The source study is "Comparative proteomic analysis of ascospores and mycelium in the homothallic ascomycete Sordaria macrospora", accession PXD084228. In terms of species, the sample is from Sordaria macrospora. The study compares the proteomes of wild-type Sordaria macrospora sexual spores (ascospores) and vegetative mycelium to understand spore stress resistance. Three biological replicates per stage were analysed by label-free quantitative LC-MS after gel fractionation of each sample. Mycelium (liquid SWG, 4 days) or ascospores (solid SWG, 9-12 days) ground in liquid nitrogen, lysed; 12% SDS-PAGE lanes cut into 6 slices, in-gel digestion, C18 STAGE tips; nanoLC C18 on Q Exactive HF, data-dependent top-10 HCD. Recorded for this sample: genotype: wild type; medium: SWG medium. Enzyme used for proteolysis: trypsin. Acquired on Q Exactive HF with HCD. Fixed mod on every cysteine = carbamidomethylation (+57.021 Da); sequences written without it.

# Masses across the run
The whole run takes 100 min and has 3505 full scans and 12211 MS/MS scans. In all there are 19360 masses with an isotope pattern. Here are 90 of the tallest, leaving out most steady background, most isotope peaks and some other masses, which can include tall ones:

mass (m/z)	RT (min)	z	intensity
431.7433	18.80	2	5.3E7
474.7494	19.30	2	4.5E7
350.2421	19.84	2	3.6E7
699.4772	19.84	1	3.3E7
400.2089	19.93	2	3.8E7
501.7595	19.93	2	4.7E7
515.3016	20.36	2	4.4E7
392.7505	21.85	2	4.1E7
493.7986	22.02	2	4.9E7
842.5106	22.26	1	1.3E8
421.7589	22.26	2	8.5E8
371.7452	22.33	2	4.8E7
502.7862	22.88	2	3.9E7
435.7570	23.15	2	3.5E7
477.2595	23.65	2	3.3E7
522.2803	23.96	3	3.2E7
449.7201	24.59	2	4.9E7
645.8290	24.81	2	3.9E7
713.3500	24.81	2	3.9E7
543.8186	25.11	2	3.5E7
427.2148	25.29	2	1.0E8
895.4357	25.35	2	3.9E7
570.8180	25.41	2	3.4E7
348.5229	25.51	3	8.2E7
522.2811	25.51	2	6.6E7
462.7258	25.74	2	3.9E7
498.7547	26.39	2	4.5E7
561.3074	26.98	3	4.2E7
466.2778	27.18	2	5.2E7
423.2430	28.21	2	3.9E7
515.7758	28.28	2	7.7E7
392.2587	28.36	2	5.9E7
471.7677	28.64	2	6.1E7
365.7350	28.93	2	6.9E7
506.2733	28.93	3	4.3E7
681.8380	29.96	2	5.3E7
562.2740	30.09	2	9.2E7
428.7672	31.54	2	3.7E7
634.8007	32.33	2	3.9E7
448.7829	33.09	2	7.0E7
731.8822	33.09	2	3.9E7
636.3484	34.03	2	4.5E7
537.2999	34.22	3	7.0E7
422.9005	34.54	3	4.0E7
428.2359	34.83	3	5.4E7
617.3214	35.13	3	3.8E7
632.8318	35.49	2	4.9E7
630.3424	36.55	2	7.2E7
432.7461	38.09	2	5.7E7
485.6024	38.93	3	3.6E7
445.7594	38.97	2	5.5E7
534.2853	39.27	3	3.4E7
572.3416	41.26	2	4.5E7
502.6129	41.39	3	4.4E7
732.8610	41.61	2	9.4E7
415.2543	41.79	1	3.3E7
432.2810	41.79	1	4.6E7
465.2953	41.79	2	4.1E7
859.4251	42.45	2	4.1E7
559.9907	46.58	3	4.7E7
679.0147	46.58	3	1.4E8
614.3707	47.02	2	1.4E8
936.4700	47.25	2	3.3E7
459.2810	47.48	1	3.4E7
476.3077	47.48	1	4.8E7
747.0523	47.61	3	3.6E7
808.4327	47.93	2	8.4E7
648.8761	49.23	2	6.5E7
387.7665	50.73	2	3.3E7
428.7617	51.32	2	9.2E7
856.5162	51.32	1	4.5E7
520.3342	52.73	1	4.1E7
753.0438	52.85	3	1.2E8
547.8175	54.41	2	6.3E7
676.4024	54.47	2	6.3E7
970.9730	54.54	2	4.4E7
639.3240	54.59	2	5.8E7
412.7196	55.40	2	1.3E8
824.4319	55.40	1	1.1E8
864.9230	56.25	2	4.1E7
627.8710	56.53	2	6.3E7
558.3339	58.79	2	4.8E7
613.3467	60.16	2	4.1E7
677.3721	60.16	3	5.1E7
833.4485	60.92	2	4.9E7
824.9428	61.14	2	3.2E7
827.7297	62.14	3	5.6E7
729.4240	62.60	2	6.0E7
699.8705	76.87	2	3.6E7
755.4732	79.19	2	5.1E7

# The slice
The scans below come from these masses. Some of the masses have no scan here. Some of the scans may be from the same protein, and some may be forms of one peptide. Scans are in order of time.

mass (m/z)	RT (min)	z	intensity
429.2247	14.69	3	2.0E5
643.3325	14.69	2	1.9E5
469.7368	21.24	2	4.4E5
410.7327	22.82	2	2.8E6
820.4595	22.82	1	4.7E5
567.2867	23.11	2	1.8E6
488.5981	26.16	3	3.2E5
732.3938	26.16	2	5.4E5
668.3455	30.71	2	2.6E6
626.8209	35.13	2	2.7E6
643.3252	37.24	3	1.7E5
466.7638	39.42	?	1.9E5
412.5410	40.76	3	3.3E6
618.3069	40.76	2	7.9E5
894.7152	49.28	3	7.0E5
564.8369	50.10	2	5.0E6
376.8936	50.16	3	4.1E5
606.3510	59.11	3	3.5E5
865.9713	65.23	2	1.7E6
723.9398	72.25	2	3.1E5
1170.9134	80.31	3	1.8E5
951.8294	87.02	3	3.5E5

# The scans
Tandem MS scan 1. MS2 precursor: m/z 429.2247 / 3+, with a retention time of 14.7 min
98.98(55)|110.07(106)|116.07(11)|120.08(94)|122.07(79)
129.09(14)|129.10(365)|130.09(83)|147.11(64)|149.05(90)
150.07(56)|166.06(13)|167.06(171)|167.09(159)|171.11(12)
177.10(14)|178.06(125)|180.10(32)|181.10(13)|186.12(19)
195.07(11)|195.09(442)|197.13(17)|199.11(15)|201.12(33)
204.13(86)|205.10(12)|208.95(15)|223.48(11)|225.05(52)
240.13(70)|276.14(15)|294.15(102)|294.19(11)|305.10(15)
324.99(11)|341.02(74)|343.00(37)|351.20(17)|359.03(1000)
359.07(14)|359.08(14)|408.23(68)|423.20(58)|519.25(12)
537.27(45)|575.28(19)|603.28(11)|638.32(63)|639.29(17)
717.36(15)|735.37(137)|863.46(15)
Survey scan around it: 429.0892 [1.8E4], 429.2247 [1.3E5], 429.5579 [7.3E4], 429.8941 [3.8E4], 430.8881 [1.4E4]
Peak assignments:
110.07 → imm H
120.08 → imm F
129.10 → y1-H2O
130.09 → y1-NH3
147.11 → y1
167.09 → a2
186.12 → y2-H2O
195.09 → b2
204.13 → y2
276.14 → b3-H2O
294.15 → b3
351.20 → y3
408.23 → y4
423.20 → b4
519.25 → y5-H2O
537.27 → y5
638.32 → y6
717.36 → y7-H2O
735.37 → y7
863.46 → y8
Proposed peptides:
1) GHVEKPTEGFGK (prob. 0.99)
Source protein: Ribulose-phosphate 3-epimerase (SMACR_00452, A0A8S8ZUJ6)

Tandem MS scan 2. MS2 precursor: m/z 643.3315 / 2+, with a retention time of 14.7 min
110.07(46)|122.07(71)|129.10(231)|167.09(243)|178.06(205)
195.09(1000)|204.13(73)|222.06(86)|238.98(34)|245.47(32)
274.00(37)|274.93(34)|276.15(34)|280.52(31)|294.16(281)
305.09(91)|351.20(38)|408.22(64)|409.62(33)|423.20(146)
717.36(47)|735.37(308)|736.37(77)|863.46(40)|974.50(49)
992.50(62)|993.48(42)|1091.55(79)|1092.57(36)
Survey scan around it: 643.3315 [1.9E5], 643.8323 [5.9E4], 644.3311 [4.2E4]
The same neutral mass as scan 1, at another charge and at about the same time. Recurring here: that scan's b2, b3, b4, y2, y3, y4, y7 and y8.
Peak assignments:
110.07 → imm H
129.10 → y1-H2O
167.09 → a2
195.09 → b2
204.13 → y2
276.15 → b3-H2O
294.16 → b3
351.20 → y3
408.22 → y4
423.20 → b4
717.36 → y7-H2O
735.37 → y7
863.46 → y8
974.50 → y9-H2O
992.50 → y9
1091.55 → y10
Proposed peptides:
1) GHVEKPTEGFGK (prob. 0.99)
Source protein: Ribulose-phosphate 3-epimerase (SMACR_00452, A0A8S8ZUJ6)

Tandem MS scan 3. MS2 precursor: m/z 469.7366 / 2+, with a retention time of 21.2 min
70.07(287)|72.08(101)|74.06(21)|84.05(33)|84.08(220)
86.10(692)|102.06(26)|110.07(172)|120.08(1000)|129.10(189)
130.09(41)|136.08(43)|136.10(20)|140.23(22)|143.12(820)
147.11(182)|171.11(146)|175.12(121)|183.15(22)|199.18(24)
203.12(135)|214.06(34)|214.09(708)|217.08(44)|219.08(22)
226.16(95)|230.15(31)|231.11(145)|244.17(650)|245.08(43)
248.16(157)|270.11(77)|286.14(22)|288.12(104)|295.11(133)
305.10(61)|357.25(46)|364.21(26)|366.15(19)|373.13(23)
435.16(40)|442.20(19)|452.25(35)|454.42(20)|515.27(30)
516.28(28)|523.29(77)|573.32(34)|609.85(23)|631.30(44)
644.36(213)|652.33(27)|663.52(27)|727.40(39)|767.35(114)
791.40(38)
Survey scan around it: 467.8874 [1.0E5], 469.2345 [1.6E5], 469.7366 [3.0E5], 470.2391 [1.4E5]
Peak assignments:
70.07 → imm P
84.05 → imm E-H2O
84.08 → imm K-NH3
86.10 → imm L/I
102.06 → imm E
120.08 → imm F
129.10 → y1-H2O
130.09 → y1-NH3
147.11 → y1
217.08 → internal SE
219.08 → internal M[+15.9949]A
226.16 → y2-H2O
231.11 → b2-CH4SO
244.17 → y2
270.11 → internal ASE-H2O
288.12 → internal ASE
295.11 → b2
357.25 → y3
366.15 → b3
435.16 → internal M[+15.9949]ASE
573.32 → y5
644.36 → y6
727.40 → y7-CH4SO
791.40 → y7
Proposed peptides:
1) FM[+15.9949]ASELPK (prob. 0.99)
Source protein: Ribulose-phosphate 3-epimerase (SMACR_00452, A0A8S8ZUJ6)

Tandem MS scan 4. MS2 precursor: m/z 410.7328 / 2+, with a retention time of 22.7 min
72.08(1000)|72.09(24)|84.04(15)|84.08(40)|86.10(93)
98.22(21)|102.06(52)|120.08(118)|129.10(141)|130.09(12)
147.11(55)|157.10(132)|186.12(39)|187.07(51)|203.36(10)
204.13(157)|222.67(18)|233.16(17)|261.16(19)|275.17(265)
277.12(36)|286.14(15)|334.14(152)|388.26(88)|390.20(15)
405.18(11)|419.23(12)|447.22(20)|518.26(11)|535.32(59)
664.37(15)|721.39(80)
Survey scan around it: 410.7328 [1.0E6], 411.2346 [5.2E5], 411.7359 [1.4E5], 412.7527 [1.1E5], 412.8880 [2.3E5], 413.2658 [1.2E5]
Peak assignments:
72.08 → imm V
84.04 → imm E-H2O
84.08 → imm K-NH3
86.10 → imm L/I
102.06 → imm E
120.08 → imm F
129.10 → a2
130.09 → y1-NH3
147.11 → y1
157.10 → b2
186.12 → y2-H2O
187.07 → internal GE
204.13 → y2
233.16 → internal FL-CO
261.16 → internal FL
275.17 → y3
277.12 → internal EF
286.14 → b3
334.14 → internal GEF
388.26 → y4
390.20 → internal EFL
447.22 → internal GEFL
535.32 → y5
664.37 → y6
721.39 → y7
Proposed peptides:
1) VGEFLAGK (prob. 0.99)
Source protein: NmrA-like domain-containing protein (SMACR_07474, A0A8S8ZJ84)

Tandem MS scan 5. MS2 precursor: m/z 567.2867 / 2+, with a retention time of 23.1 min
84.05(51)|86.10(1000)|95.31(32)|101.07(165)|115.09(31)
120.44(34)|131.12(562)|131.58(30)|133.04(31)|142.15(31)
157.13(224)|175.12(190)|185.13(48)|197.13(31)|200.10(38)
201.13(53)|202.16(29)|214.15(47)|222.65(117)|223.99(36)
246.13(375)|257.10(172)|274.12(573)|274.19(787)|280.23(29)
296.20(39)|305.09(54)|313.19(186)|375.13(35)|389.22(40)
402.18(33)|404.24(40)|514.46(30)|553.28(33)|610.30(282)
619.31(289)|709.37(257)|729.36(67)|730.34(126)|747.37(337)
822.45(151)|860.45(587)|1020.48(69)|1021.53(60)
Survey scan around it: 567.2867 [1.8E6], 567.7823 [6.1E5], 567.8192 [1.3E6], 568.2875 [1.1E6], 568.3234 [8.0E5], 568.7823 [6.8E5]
Peak assignments:
84.05 → imm E-H2O
86.10 → imm L/I
101.07 → imm Q
133.04 → imm C(cam)
175.12 → y1
246.13 → a2
274.12 → b2
274.19 → y2
389.22 → y3
402.18 → internal CLQ
619.31 → y5
729.36 → y6-H2O
730.34 → y6-NH3
747.37 → y6
860.45 → y7
1020.48 → y8
Proposed peptides:
1) LCLQTEDVR (prob. 0.99)
Source protein: NmrA-like domain-containing protein (SMACR_07474, A0A8S8ZJ84)
Likely co-fragmented peptide: IAQLVGQSYR (2+), giving b2 185.13, b3 313.19, y5 610.30, y6 709.37, y7 822.45

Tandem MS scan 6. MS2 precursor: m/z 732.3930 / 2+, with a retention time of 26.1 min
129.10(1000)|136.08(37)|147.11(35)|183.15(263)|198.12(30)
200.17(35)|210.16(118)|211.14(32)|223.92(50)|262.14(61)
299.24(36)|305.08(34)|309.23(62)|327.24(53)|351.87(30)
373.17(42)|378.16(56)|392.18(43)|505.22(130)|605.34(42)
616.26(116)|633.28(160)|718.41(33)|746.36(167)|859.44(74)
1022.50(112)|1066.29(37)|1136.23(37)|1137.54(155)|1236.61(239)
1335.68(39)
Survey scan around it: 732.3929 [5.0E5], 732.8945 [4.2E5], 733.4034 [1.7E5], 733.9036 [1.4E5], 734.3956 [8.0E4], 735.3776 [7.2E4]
Peak assignments:
129.10 → y1-H2O
136.08 → imm Y
147.11 → y1
200.17 → a2
210.16 → b2-H2O
211.14 → b2-NH3
262.14 → y2
299.24 → a3
309.23 → b3-H2O
327.24 → b3
373.17 → y3-H2O
378.16 → internal VDY
392.18 → internal DYL
505.22 → y4
605.34 → b5
616.26 → y5-NH3
633.28 → y5
718.41 → b6
746.36 → y6
859.44 → y7
1022.50 → y8
1137.54 → y9
1236.61 → y10
1335.68 → y11
Proposed peptides:
1) KVVDYLIQNEDK (prob. 0.99)
Source protein: NmrA-like domain-containing protein (SMACR_07474, A0A8S8ZJ84)

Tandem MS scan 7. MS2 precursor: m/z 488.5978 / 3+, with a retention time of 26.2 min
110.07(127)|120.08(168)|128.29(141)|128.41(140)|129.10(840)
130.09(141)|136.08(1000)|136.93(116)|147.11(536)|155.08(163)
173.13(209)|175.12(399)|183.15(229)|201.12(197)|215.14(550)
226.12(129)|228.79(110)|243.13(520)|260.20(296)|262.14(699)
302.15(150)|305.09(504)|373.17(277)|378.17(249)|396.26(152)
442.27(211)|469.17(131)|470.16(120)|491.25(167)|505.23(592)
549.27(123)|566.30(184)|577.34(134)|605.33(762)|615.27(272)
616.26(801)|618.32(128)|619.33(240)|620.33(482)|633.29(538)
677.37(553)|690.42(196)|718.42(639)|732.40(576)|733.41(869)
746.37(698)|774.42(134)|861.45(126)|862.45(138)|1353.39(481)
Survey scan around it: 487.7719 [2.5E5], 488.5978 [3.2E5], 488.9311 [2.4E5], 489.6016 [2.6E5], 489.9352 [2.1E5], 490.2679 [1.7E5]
Same neutral mass as scan 6, at another charge and at about the same time. Shared peaks include scan 6's b5, b6, y1, y2, y4, y5 and y6.
Peak assignments:
129.10 → y1-H2O
130.09 → y1-NH3
136.08 → imm Y
147.11 → y1
262.14 → y2
373.17 → y3-H2O
378.17 → internal VDY
442.27 → b4
491.25 → internal VDYL
505.23 → y4
577.34 → a5
605.33 → b5
615.27 → y5-H2O
616.26 → y5-NH3
633.29 → y5
690.42 → a6
718.42 → b6
746.37 → y6
Proposed peptides:
1) KVVDYLIQNEDK (prob. 0.99)
Source protein: NmrA-like domain-containing protein (SMACR_07474, A0A8S8ZJ84)

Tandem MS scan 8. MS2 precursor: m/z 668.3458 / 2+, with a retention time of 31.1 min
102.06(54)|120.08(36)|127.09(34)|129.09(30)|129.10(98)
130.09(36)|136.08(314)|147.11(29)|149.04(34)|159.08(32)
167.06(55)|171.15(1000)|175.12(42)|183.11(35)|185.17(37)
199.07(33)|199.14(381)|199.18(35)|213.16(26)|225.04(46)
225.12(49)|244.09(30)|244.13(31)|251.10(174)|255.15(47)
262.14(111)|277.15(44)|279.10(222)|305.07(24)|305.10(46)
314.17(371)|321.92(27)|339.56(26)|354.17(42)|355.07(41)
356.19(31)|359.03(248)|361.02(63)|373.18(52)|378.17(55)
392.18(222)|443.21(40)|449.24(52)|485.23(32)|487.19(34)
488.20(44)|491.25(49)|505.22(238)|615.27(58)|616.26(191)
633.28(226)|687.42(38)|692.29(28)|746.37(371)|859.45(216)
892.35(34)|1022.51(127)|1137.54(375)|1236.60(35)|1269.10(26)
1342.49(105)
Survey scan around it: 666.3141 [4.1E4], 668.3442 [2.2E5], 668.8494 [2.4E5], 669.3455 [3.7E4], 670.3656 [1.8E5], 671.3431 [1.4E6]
Compared with scan 6, this peptide measures about 128.09 Da lighter. Recurring here: scan 6's y1, y2, y5, y6, y7, y8 and y9. Shifted by that mass: that scan's b3 to 199.14 (b2 here).
Peak assignments:
102.06 → imm E
129.10 → y1-H2O
130.09 → y1-NH3
136.08 → imm Y
147.11 → y1
171.15 → a2
199.14 → b2
244.09 → internal NE
244.13 → y2-H2O
251.10 → internal DY-CO
262.14 → y2
277.15 → internal YL
279.10 → internal DY
314.17 → b3
378.17 → internal VDY
392.18 → internal DYL
485.23 → internal IQNE
488.20 → y4-NH3
491.25 → internal VDYL
615.27 → y5-H2O
616.26 → y5-NH3
633.28 → y5
746.37 → y6
859.45 → y7
1022.51 → y8
1137.54 → y9
Proposed peptides:
1) VVDYLIQNEDK (prob. 0.99)
Source protein: NmrA-like domain-containing protein (SMACR_07474, A0A8S8ZJ84)

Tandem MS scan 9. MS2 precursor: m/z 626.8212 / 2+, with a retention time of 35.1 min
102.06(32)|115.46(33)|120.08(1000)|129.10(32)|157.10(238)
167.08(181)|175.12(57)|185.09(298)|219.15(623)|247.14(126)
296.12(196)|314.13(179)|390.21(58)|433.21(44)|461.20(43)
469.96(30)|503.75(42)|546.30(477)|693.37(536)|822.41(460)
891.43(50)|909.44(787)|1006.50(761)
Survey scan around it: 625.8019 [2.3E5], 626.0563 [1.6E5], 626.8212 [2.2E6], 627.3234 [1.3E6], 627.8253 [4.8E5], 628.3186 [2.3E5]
Peak assignments:
102.06 → imm E
120.08 → imm F
129.10 → internal GV-CO
157.10 → internal GV
167.08 → internal PS-H2O
175.12 → y1
185.09 → internal PS
219.15 → a2
247.14 → b2
296.12 → internal PSE-H2O
314.13 → internal PSE
390.21 → y3
433.21 → internal EFGV
461.20 → internal PSEF
503.75 → y9^2+
546.30 → y5
693.37 → y6
822.41 → y7
891.43 → y8-H2O
909.44 → y8
1006.50 → y9
Proposed peptides:
1) FVPSEFGVNTR (prob. 0.99)
Source protein: NmrA-like domain-containing protein (SMACR_07474, A0A8S8ZJ84)

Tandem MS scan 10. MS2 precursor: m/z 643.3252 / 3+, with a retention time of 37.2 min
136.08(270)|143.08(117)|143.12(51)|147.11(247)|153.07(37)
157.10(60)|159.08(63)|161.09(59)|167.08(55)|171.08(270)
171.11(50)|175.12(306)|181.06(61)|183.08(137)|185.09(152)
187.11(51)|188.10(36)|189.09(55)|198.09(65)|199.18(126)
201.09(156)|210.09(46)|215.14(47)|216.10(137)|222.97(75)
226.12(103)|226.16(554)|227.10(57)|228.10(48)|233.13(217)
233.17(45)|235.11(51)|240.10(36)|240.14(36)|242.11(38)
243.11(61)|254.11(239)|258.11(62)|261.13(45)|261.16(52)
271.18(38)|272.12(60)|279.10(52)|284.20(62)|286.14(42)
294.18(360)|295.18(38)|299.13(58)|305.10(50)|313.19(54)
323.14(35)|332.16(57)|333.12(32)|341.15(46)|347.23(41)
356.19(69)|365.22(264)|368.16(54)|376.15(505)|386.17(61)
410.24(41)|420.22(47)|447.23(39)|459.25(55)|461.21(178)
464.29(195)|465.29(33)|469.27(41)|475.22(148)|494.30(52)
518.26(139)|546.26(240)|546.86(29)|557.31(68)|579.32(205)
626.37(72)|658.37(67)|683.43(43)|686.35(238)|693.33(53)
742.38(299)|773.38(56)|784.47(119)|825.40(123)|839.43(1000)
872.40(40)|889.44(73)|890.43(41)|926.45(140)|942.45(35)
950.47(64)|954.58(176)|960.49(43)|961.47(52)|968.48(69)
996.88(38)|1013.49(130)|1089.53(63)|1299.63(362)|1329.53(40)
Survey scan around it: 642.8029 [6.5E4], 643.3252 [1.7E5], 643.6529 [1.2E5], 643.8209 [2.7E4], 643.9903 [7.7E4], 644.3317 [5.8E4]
Peak assignments:
136.08 → imm Y
147.11 → y1
188.10 → a3
198.09 → b3-H2O
216.10 → b3
286.14 → internal TSP
294.18 → y2
299.13 → b4-H2O
313.19 → internal SPK
332.16 → internal PSF
365.22 → y3
376.15 → internal PYD
386.17 → b5-H2O
410.24 → internal SPKP
420.22 → y7^2+
461.21 → internal PSFE
464.29 → y4
475.22 → internal PYDV
546.26 → internal PYDVA
557.31 → internal PKPSF
579.32 → y5
686.35 → internal PKPSFE
693.33 → internal PYDVAF
742.38 → y6
839.43 → y7
950.47 → y8-H2O
960.49 → b10
968.48 → y8
1089.53 → b11
1299.63 → y11
Proposed peptides:
1) AGSTSPKPSFEPYDVAFK (prob. 0.90)
Source protein: NmrA-like domain-containing protein (SMACR_07474, A0A8S8ZJ84)

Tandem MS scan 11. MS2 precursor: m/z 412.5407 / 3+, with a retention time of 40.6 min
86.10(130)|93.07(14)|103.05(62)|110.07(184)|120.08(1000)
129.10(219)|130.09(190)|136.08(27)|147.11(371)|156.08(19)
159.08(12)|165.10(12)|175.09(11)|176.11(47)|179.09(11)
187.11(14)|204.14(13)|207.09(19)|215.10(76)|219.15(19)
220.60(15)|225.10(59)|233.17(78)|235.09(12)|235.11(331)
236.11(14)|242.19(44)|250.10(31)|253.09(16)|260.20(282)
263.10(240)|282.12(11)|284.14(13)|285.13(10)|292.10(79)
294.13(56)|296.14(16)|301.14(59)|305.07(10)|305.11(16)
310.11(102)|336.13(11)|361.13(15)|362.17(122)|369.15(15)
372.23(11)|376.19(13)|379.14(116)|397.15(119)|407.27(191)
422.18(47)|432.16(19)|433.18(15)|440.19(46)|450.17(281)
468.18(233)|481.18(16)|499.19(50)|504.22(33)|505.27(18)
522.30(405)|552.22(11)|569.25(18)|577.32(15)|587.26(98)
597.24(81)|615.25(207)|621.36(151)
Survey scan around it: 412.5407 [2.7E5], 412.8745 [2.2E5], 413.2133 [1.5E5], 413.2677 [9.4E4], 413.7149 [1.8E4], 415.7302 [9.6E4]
Peak assignments:
86.10 → imm L/I
110.07 → imm H
120.08 → imm F
129.10 → y1-H2O
130.09 → y1-NH3
147.11 → y1
159.08 → internal SA
187.11 → internal VD-CO
204.14 → y3^2+
207.09 → internal HS-H2O
215.10 → internal VD
225.10 → internal HS
235.11 → internal DF-CO
242.19 → y2-H2O
253.09 → internal DH
260.20 → y2
263.10 → internal DF
282.12 → a3
292.10 → b3-H2O
296.14 → internal HSA
310.11 → b3
362.17 → internal FVD
369.15 → a4
376.19 → internal DFL
379.14 → b4-H2O
397.15 → b4
407.27 → y3
440.19 → a5
450.17 → b5-H2O
468.18 → b5
522.30 → y4
587.26 → a6
597.24 → b6-H2O
615.25 → b6
621.36 → y5
Proposed peptides:
1) GDHSAFVDFLK (prob. 0.99)
Source protein: NmrA-like domain-containing protein (SMACR_07474, A0A8S8ZJ84)

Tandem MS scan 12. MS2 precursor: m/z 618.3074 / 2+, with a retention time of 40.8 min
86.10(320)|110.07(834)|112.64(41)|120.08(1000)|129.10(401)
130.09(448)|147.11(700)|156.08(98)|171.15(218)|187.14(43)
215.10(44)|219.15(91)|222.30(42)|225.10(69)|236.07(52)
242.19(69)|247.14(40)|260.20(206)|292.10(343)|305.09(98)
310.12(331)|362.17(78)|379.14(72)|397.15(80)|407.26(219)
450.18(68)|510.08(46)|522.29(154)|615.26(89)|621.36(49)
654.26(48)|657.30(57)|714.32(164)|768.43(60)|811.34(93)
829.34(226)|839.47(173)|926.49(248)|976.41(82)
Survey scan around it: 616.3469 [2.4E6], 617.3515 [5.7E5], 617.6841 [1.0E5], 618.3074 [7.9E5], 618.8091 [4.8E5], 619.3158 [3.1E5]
Same neutral mass as scan 11, in a different charge state and at about the same time. Shared peaks include scan 11's b3, b4, b6, y1, y2, y3, y4 and y5.
Peak assignments:
86.10 → imm L/I
110.07 → imm H
120.08 → imm F
129.10 → y1-H2O
130.09 → y1-NH3
147.11 → y1
215.10 → internal VD
219.15 → internal FV-CO
225.10 → internal HS
242.19 → y2-H2O
247.14 → internal FV
260.20 → y2
292.10 → b3-H2O
310.12 → b3
362.17 → internal FVD
379.14 → b4-H2O
397.15 → b4
407.26 → y3
450.18 → b5-H2O
522.29 → y4
615.26 → b6
621.36 → y5
714.32 → b7
768.43 → y6
811.34 → b8-H2O
829.34 → b8
839.47 → y7
926.49 → y8
976.41 → b9
Proposed peptides:
1) GDHSAFVDFLK (prob. 0.99)
Source protein: NmrA-like domain-containing protein (SMACR_07474, A0A8S8ZJ84)

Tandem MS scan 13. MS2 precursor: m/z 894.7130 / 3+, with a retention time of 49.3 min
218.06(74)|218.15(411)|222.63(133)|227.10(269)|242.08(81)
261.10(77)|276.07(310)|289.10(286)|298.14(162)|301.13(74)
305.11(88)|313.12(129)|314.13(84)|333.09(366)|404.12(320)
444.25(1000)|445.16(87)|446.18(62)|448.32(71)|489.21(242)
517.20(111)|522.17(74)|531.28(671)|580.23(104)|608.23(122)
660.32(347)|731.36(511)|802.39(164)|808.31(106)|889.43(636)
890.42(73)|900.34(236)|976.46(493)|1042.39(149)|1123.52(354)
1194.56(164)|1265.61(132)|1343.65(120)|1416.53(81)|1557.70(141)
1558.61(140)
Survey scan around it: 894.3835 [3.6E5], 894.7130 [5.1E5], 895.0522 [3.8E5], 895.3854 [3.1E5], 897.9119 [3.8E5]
Peak assignments:
218.06 → internal GC
218.15 → y2
222.63 → y4^2+
227.10 → internal PE
261.10 → a3
276.07 → internal CD
289.10 → b3
298.14 → internal PEA
301.13 → internal HY
314.13 → internal ESP
333.09 → internal GCD
404.12 → b4
444.25 → y4
445.16 → internal CFH
489.21 → a5
517.20 → b5
531.28 → y5
660.32 → y6
731.36 → y7
802.39 → y8
889.43 → y9
976.46 → y10
1123.52 → y11
1194.56 → y12
1265.61 → y13
1416.53 → b11
1557.70 → y15
1558.61 → b13
Proposed peptides:
1) AGCDLYCFHYEAAFSSAAESPEAK isolated at M+1 (prob. 0.99)
Source protein: Ribulose-phosphate 3-epimerase (SMACR_00452, A0A8S8ZUJ6)

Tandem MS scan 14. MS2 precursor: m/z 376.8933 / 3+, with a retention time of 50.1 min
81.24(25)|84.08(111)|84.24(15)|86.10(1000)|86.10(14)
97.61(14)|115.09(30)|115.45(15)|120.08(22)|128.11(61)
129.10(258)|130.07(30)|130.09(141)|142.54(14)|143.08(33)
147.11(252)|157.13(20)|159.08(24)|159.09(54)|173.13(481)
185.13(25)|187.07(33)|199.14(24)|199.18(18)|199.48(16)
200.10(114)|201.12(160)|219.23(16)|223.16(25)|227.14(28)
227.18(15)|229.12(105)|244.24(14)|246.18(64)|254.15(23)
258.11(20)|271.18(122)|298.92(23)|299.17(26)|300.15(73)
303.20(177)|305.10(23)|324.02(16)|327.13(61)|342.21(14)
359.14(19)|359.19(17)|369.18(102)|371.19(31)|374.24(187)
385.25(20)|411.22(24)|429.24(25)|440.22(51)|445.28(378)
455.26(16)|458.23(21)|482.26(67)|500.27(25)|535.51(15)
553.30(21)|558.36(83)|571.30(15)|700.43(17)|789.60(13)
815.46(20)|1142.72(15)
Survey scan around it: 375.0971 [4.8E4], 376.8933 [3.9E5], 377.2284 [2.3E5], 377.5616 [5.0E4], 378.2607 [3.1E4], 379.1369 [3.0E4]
Peak assignments:
84.08 → imm K-NH3
86.10 → imm L/I
115.09 → internal AA-CO
129.10 → y1-H2O
130.09 → y1-NH3
143.08 → internal AA
147.11 → y1
157.13 → internal AI-CO
159.08 → internal DA-CO
173.13 → a2
185.13 → internal AI
187.07 → internal DA
199.18 → internal II-CO
200.10 → internal AAG
201.12 → b2
227.18 → internal II
229.12 → internal ID
246.18 → y2
258.11 → internal DAA
299.17 → internal AAGV
300.15 → internal IDA
303.20 → y3
342.21 → y8-NH3^2+
371.19 → internal IDAA
374.24 → y4
411.22 → b4-H2O
429.24 → b4
445.28 → y5
482.26 → b5-H2O
500.27 → b5
553.30 → b6-H2O
558.36 → y6
571.30 → b6
700.43 → y8
815.46 → y9
Proposed peptides:
1) SIIDAAIAAGVK (prob. 0.99)
Source protein: NmrA-like domain-containing protein (SMACR_07474, A0A8S8ZJ84)

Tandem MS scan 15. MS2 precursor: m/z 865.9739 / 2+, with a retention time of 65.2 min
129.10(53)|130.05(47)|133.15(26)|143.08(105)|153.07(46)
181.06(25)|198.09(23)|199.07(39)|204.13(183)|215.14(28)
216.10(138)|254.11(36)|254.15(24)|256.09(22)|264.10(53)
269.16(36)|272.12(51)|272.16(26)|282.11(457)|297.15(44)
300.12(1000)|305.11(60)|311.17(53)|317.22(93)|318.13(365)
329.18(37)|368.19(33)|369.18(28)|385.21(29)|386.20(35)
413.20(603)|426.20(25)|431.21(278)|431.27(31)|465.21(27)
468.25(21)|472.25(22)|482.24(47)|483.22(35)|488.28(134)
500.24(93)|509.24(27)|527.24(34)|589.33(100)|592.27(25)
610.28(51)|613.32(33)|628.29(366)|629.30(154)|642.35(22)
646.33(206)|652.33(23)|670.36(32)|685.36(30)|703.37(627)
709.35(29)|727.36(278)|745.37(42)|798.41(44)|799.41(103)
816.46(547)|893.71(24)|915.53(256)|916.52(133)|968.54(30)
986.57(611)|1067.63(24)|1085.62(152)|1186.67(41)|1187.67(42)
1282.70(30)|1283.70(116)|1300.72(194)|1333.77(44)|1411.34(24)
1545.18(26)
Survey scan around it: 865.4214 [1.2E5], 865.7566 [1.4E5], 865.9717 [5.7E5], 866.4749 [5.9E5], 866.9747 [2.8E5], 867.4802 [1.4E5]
Peak assignments:
129.10 → y1-H2O
130.05 → b1
198.09 → internal NT-H2O
199.07 → b2-H2O
204.13 → y2
215.14 → internal TI
216.10 → internal NT
254.15 → internal TVA-H2O
272.16 → internal TVA
300.12 → b3-H2O
311.17 → internal TIN-H2O
317.22 → y3
318.13 → b3
329.18 → internal TIN
386.20 → internal NTVA
413.20 → b4-H2O
431.21 → b4
488.28 → y5
527.24 → b5-H2O
589.33 → y6
628.29 → b6-H2O
642.35 → y14-NH3^2+
685.36 → y8-H2O
703.37 → y8
727.36 → b7-H2O
745.37 → b7
798.41 → b8-H2O
816.46 → y9
915.53 → y10
968.54 → y11-H2O
986.57 → y11
1067.63 → y12-H2O
1085.62 → y12
1186.67 → y13
1187.67 → y13 isotope
1282.70 → y14-H2O
1283.70 → y14-NH3
1300.72 → y14
Proposed peptides:
1) [+42.0106]-SSTINTVAVLGGTGNLGK (prob. 0.99)
Source protein: NmrA-like domain-containing protein (SMACR_07474, A0A8S8ZJ84)

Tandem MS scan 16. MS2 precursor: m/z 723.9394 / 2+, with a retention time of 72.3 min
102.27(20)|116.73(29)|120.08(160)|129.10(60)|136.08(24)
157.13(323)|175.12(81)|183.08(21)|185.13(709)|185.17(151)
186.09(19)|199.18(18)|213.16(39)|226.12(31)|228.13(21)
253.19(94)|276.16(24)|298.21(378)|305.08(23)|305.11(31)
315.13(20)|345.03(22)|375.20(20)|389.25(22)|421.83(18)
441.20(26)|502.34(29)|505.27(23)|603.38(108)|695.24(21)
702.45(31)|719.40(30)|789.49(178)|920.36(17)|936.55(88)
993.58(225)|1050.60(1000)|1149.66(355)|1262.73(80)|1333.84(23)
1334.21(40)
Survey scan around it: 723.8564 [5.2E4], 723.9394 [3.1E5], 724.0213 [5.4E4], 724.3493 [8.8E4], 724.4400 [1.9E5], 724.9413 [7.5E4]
Peak assignments:
120.08 → imm F
157.13 → a2
175.12 → y1
185.13 → b2
185.17 → internal LV-CO
213.16 → internal LV
276.16 → y2
298.21 → b3
389.25 → y3
502.34 → y4
603.38 → y5
702.45 → y6
789.49 → y7
936.55 → y8
993.58 → y9
1050.60 → y10
1149.66 → y11
1262.73 → y12
Proposed peptides:
1) ALLVGGFSVTILTR (prob. 0.99)
Source protein: NmrA-like domain-containing protein (SMACR_07474, A0A8S8ZJ84)

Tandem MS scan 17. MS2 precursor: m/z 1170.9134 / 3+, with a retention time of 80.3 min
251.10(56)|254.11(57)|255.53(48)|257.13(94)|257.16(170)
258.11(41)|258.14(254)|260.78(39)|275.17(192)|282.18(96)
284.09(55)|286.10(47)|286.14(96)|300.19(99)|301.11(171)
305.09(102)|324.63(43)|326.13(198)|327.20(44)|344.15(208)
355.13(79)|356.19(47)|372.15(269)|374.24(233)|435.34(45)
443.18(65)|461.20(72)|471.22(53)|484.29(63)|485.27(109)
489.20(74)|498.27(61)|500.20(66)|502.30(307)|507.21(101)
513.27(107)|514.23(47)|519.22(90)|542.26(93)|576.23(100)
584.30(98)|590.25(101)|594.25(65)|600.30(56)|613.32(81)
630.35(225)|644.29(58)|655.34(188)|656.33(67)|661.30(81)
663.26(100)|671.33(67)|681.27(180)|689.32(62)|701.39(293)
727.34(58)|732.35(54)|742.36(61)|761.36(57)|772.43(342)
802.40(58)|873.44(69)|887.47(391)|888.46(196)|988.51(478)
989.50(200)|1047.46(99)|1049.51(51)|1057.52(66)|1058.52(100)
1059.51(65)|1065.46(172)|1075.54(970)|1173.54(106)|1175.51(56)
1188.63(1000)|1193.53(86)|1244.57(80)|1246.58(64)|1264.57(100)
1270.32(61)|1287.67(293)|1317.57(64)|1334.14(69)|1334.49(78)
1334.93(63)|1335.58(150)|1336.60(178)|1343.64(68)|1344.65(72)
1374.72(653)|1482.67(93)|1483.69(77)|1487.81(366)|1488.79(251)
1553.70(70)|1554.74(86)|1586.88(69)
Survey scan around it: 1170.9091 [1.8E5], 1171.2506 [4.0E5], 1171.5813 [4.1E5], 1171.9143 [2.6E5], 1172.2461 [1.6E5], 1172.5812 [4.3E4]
Peak assignments:
251.10 → internal YS
257.13 → internal QQ
257.16 → y2-H2O
258.11 → internal DAA
258.14 → y2-NH3
275.17 → y2
282.18 → internal VIS-H2O
286.14 → internal DAV
300.19 → internal VIS
301.11 → internal GQD
326.13 → b3-H2O
344.15 → b3
356.19 → internal QQV
372.15 → internal AGQD
374.24 → y3
484.29 → y4-H2O
485.27 → y4-NH3
489.20 → b4-H2O
502.30 → y4
507.21 → b4
513.27 → internal PSSLQ
576.23 → b5-H2O
584.30 → internal PSSLQA
594.25 → b5
613.32 → y5-NH3
630.35 → y5
663.26 → b6-H2O
681.27 → b6
701.39 → y6
772.43 → y7
887.47 → y8
988.51 → y9
1047.46 → b10-H2O
1057.52 → y10-H2O
1058.52 → y10-NH3
1065.46 → b10
1075.54 → y10
1175.51 → b11-H2O
1188.63 → y11
1193.53 → b11
1246.58 → b12-H2O
1264.57 → b12
1287.67 → y12
1317.57 → b13-H2O
1335.58 → b13
1374.72 → y13
1482.67 → b14
1487.81 → y14
1553.70 → b15
1586.88 → y15
Proposed peptides:
1) EVDYSSPSSLQAAFAGQDAVISVISTDAAQQVQK (prob. 0.99)
Source protein: NmrA-like domain-containing protein (SMACR_07474, A0A8S8ZJ84)

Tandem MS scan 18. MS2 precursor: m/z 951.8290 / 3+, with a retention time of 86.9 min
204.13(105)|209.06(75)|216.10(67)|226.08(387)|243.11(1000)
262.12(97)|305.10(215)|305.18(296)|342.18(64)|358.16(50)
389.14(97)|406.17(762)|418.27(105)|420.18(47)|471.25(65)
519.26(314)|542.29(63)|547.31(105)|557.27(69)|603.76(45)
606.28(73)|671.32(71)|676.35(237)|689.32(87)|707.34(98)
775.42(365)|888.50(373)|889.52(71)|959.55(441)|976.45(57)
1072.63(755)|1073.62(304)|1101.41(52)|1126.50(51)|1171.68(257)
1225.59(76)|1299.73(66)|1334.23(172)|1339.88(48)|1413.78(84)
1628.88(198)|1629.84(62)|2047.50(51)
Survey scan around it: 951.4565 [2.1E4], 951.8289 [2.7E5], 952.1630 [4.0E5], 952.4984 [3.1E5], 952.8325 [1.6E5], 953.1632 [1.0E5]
Peak assignments:
204.13 → y2
216.10 → internal SQ
226.08 → b2-NH3
243.11 → b2
262.12 → internal FN
305.18 → y3
342.18 → internal NQV
358.16 → internal VEE
389.14 → b3-NH3
406.17 → b3
418.27 → y4
420.18 → internal ASFN
519.26 → b4
547.31 → y5
606.28 → b5
676.35 → y6
689.32 → b6-H2O
707.34 → b6
775.42 → y7
888.50 → y8
959.55 → y9
1072.63 → y10
1126.50 → b10
1171.68 → y11
1225.59 → b11
1299.73 → y12
1413.78 → y13
1628.88 → y15
Proposed peptides:
1) NQYLSTASFNVSQNQVLAIVEELTGK (prob. 0.99)
Source protein: NmrA-like domain-containing protein (SMACR_07474, A0A8S8ZJ84)

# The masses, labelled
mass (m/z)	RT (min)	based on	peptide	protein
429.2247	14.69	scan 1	GHVEKPTEGFGK	Ribulose-phosphate 3-epimerase (A0A8S8ZUJ6)
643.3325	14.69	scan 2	GHVEKPTEGFGK	Ribulose-phosphate 3-epimerase (A0A8S8ZUJ6)
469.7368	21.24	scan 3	FM[+15.9949]ASELPK	Ribulose-phosphate 3-epimerase (A0A8S8ZUJ6)
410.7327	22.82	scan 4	VGEFLAGK	NmrA-like domain-containing protein (A0A8S8ZJ84)
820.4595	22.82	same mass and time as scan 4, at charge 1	VGEFLAGK	NmrA-like domain-containing protein (A0A8S8ZJ84)
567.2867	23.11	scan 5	LCLQTEDVR	NmrA-like domain-containing protein (A0A8S8ZJ84)
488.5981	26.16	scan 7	KVVDYLIQNEDK	NmrA-like domain-containing protein (A0A8S8ZJ84)
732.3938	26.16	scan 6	KVVDYLIQNEDK	NmrA-like domain-containing protein (A0A8S8ZJ84)
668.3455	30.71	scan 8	VVDYLIQNEDK	NmrA-like domain-containing protein (A0A8S8ZJ84)
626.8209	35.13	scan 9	FVPSEFGVNTR	NmrA-like domain-containing protein (A0A8S8ZJ84)
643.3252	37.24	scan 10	AGSTSPKPSFEPYDVAFK	NmrA-like domain-containing protein (A0A8S8ZJ84)
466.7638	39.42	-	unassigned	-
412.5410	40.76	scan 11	GDHSAFVDFLK	NmrA-like domain-containing protein (A0A8S8ZJ84)
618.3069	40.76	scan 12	GDHSAFVDFLK	NmrA-like domain-containing protein (A0A8S8ZJ84)
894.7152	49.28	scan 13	AGCDLYCFHYEAAFSSAAESPEAK isolated at M+1	Ribulose-phosphate 3-epimerase (A0A8S8ZUJ6)
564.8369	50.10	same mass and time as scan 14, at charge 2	SIIDAAIAAGVK	NmrA-like domain-containing protein (A0A8S8ZJ84)
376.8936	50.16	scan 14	SIIDAAIAAGVK	NmrA-like domain-containing protein (A0A8S8ZJ84)
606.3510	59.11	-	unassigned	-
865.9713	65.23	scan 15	[+42.0106]-SSTINTVAVLGGTGNLGK	NmrA-like domain-containing protein (A0A8S8ZJ84)
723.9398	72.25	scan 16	ALLVGGFSVTILTR	NmrA-like domain-containing protein (A0A8S8ZJ84)
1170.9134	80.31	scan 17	EVDYSSPSSLQAAFAGQDAVISVISTDAAQQVQK	NmrA-like domain-containing protein (A0A8S8ZJ84)
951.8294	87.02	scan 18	NQYLSTASFNVSQNQVLAIVEELTGK	NmrA-like domain-containing protein (A0A8S8ZJ84)

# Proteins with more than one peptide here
- Scans 1, 2, 3 and 13: 3 peptides of Ribulose-phosphate 3-epimerase (SMACR_00452, A0A8S8ZUJ6). These scans cover residues 59-70, 92-115 and 179-186 of its 251 residues.
- Scans 4, 5, 6, 7, 8, 9, 10, 11, 12, 14, 15, 16, 17 and 18: 12 peptides of NmrA-like domain-containing protein (SMACR_07474, A0A8S8ZJ84). These scans cover residues 2-19, 24-101, 103-113, 122-129, 131-142, 206-231, 257-267 and 289-297 of its 312 residues.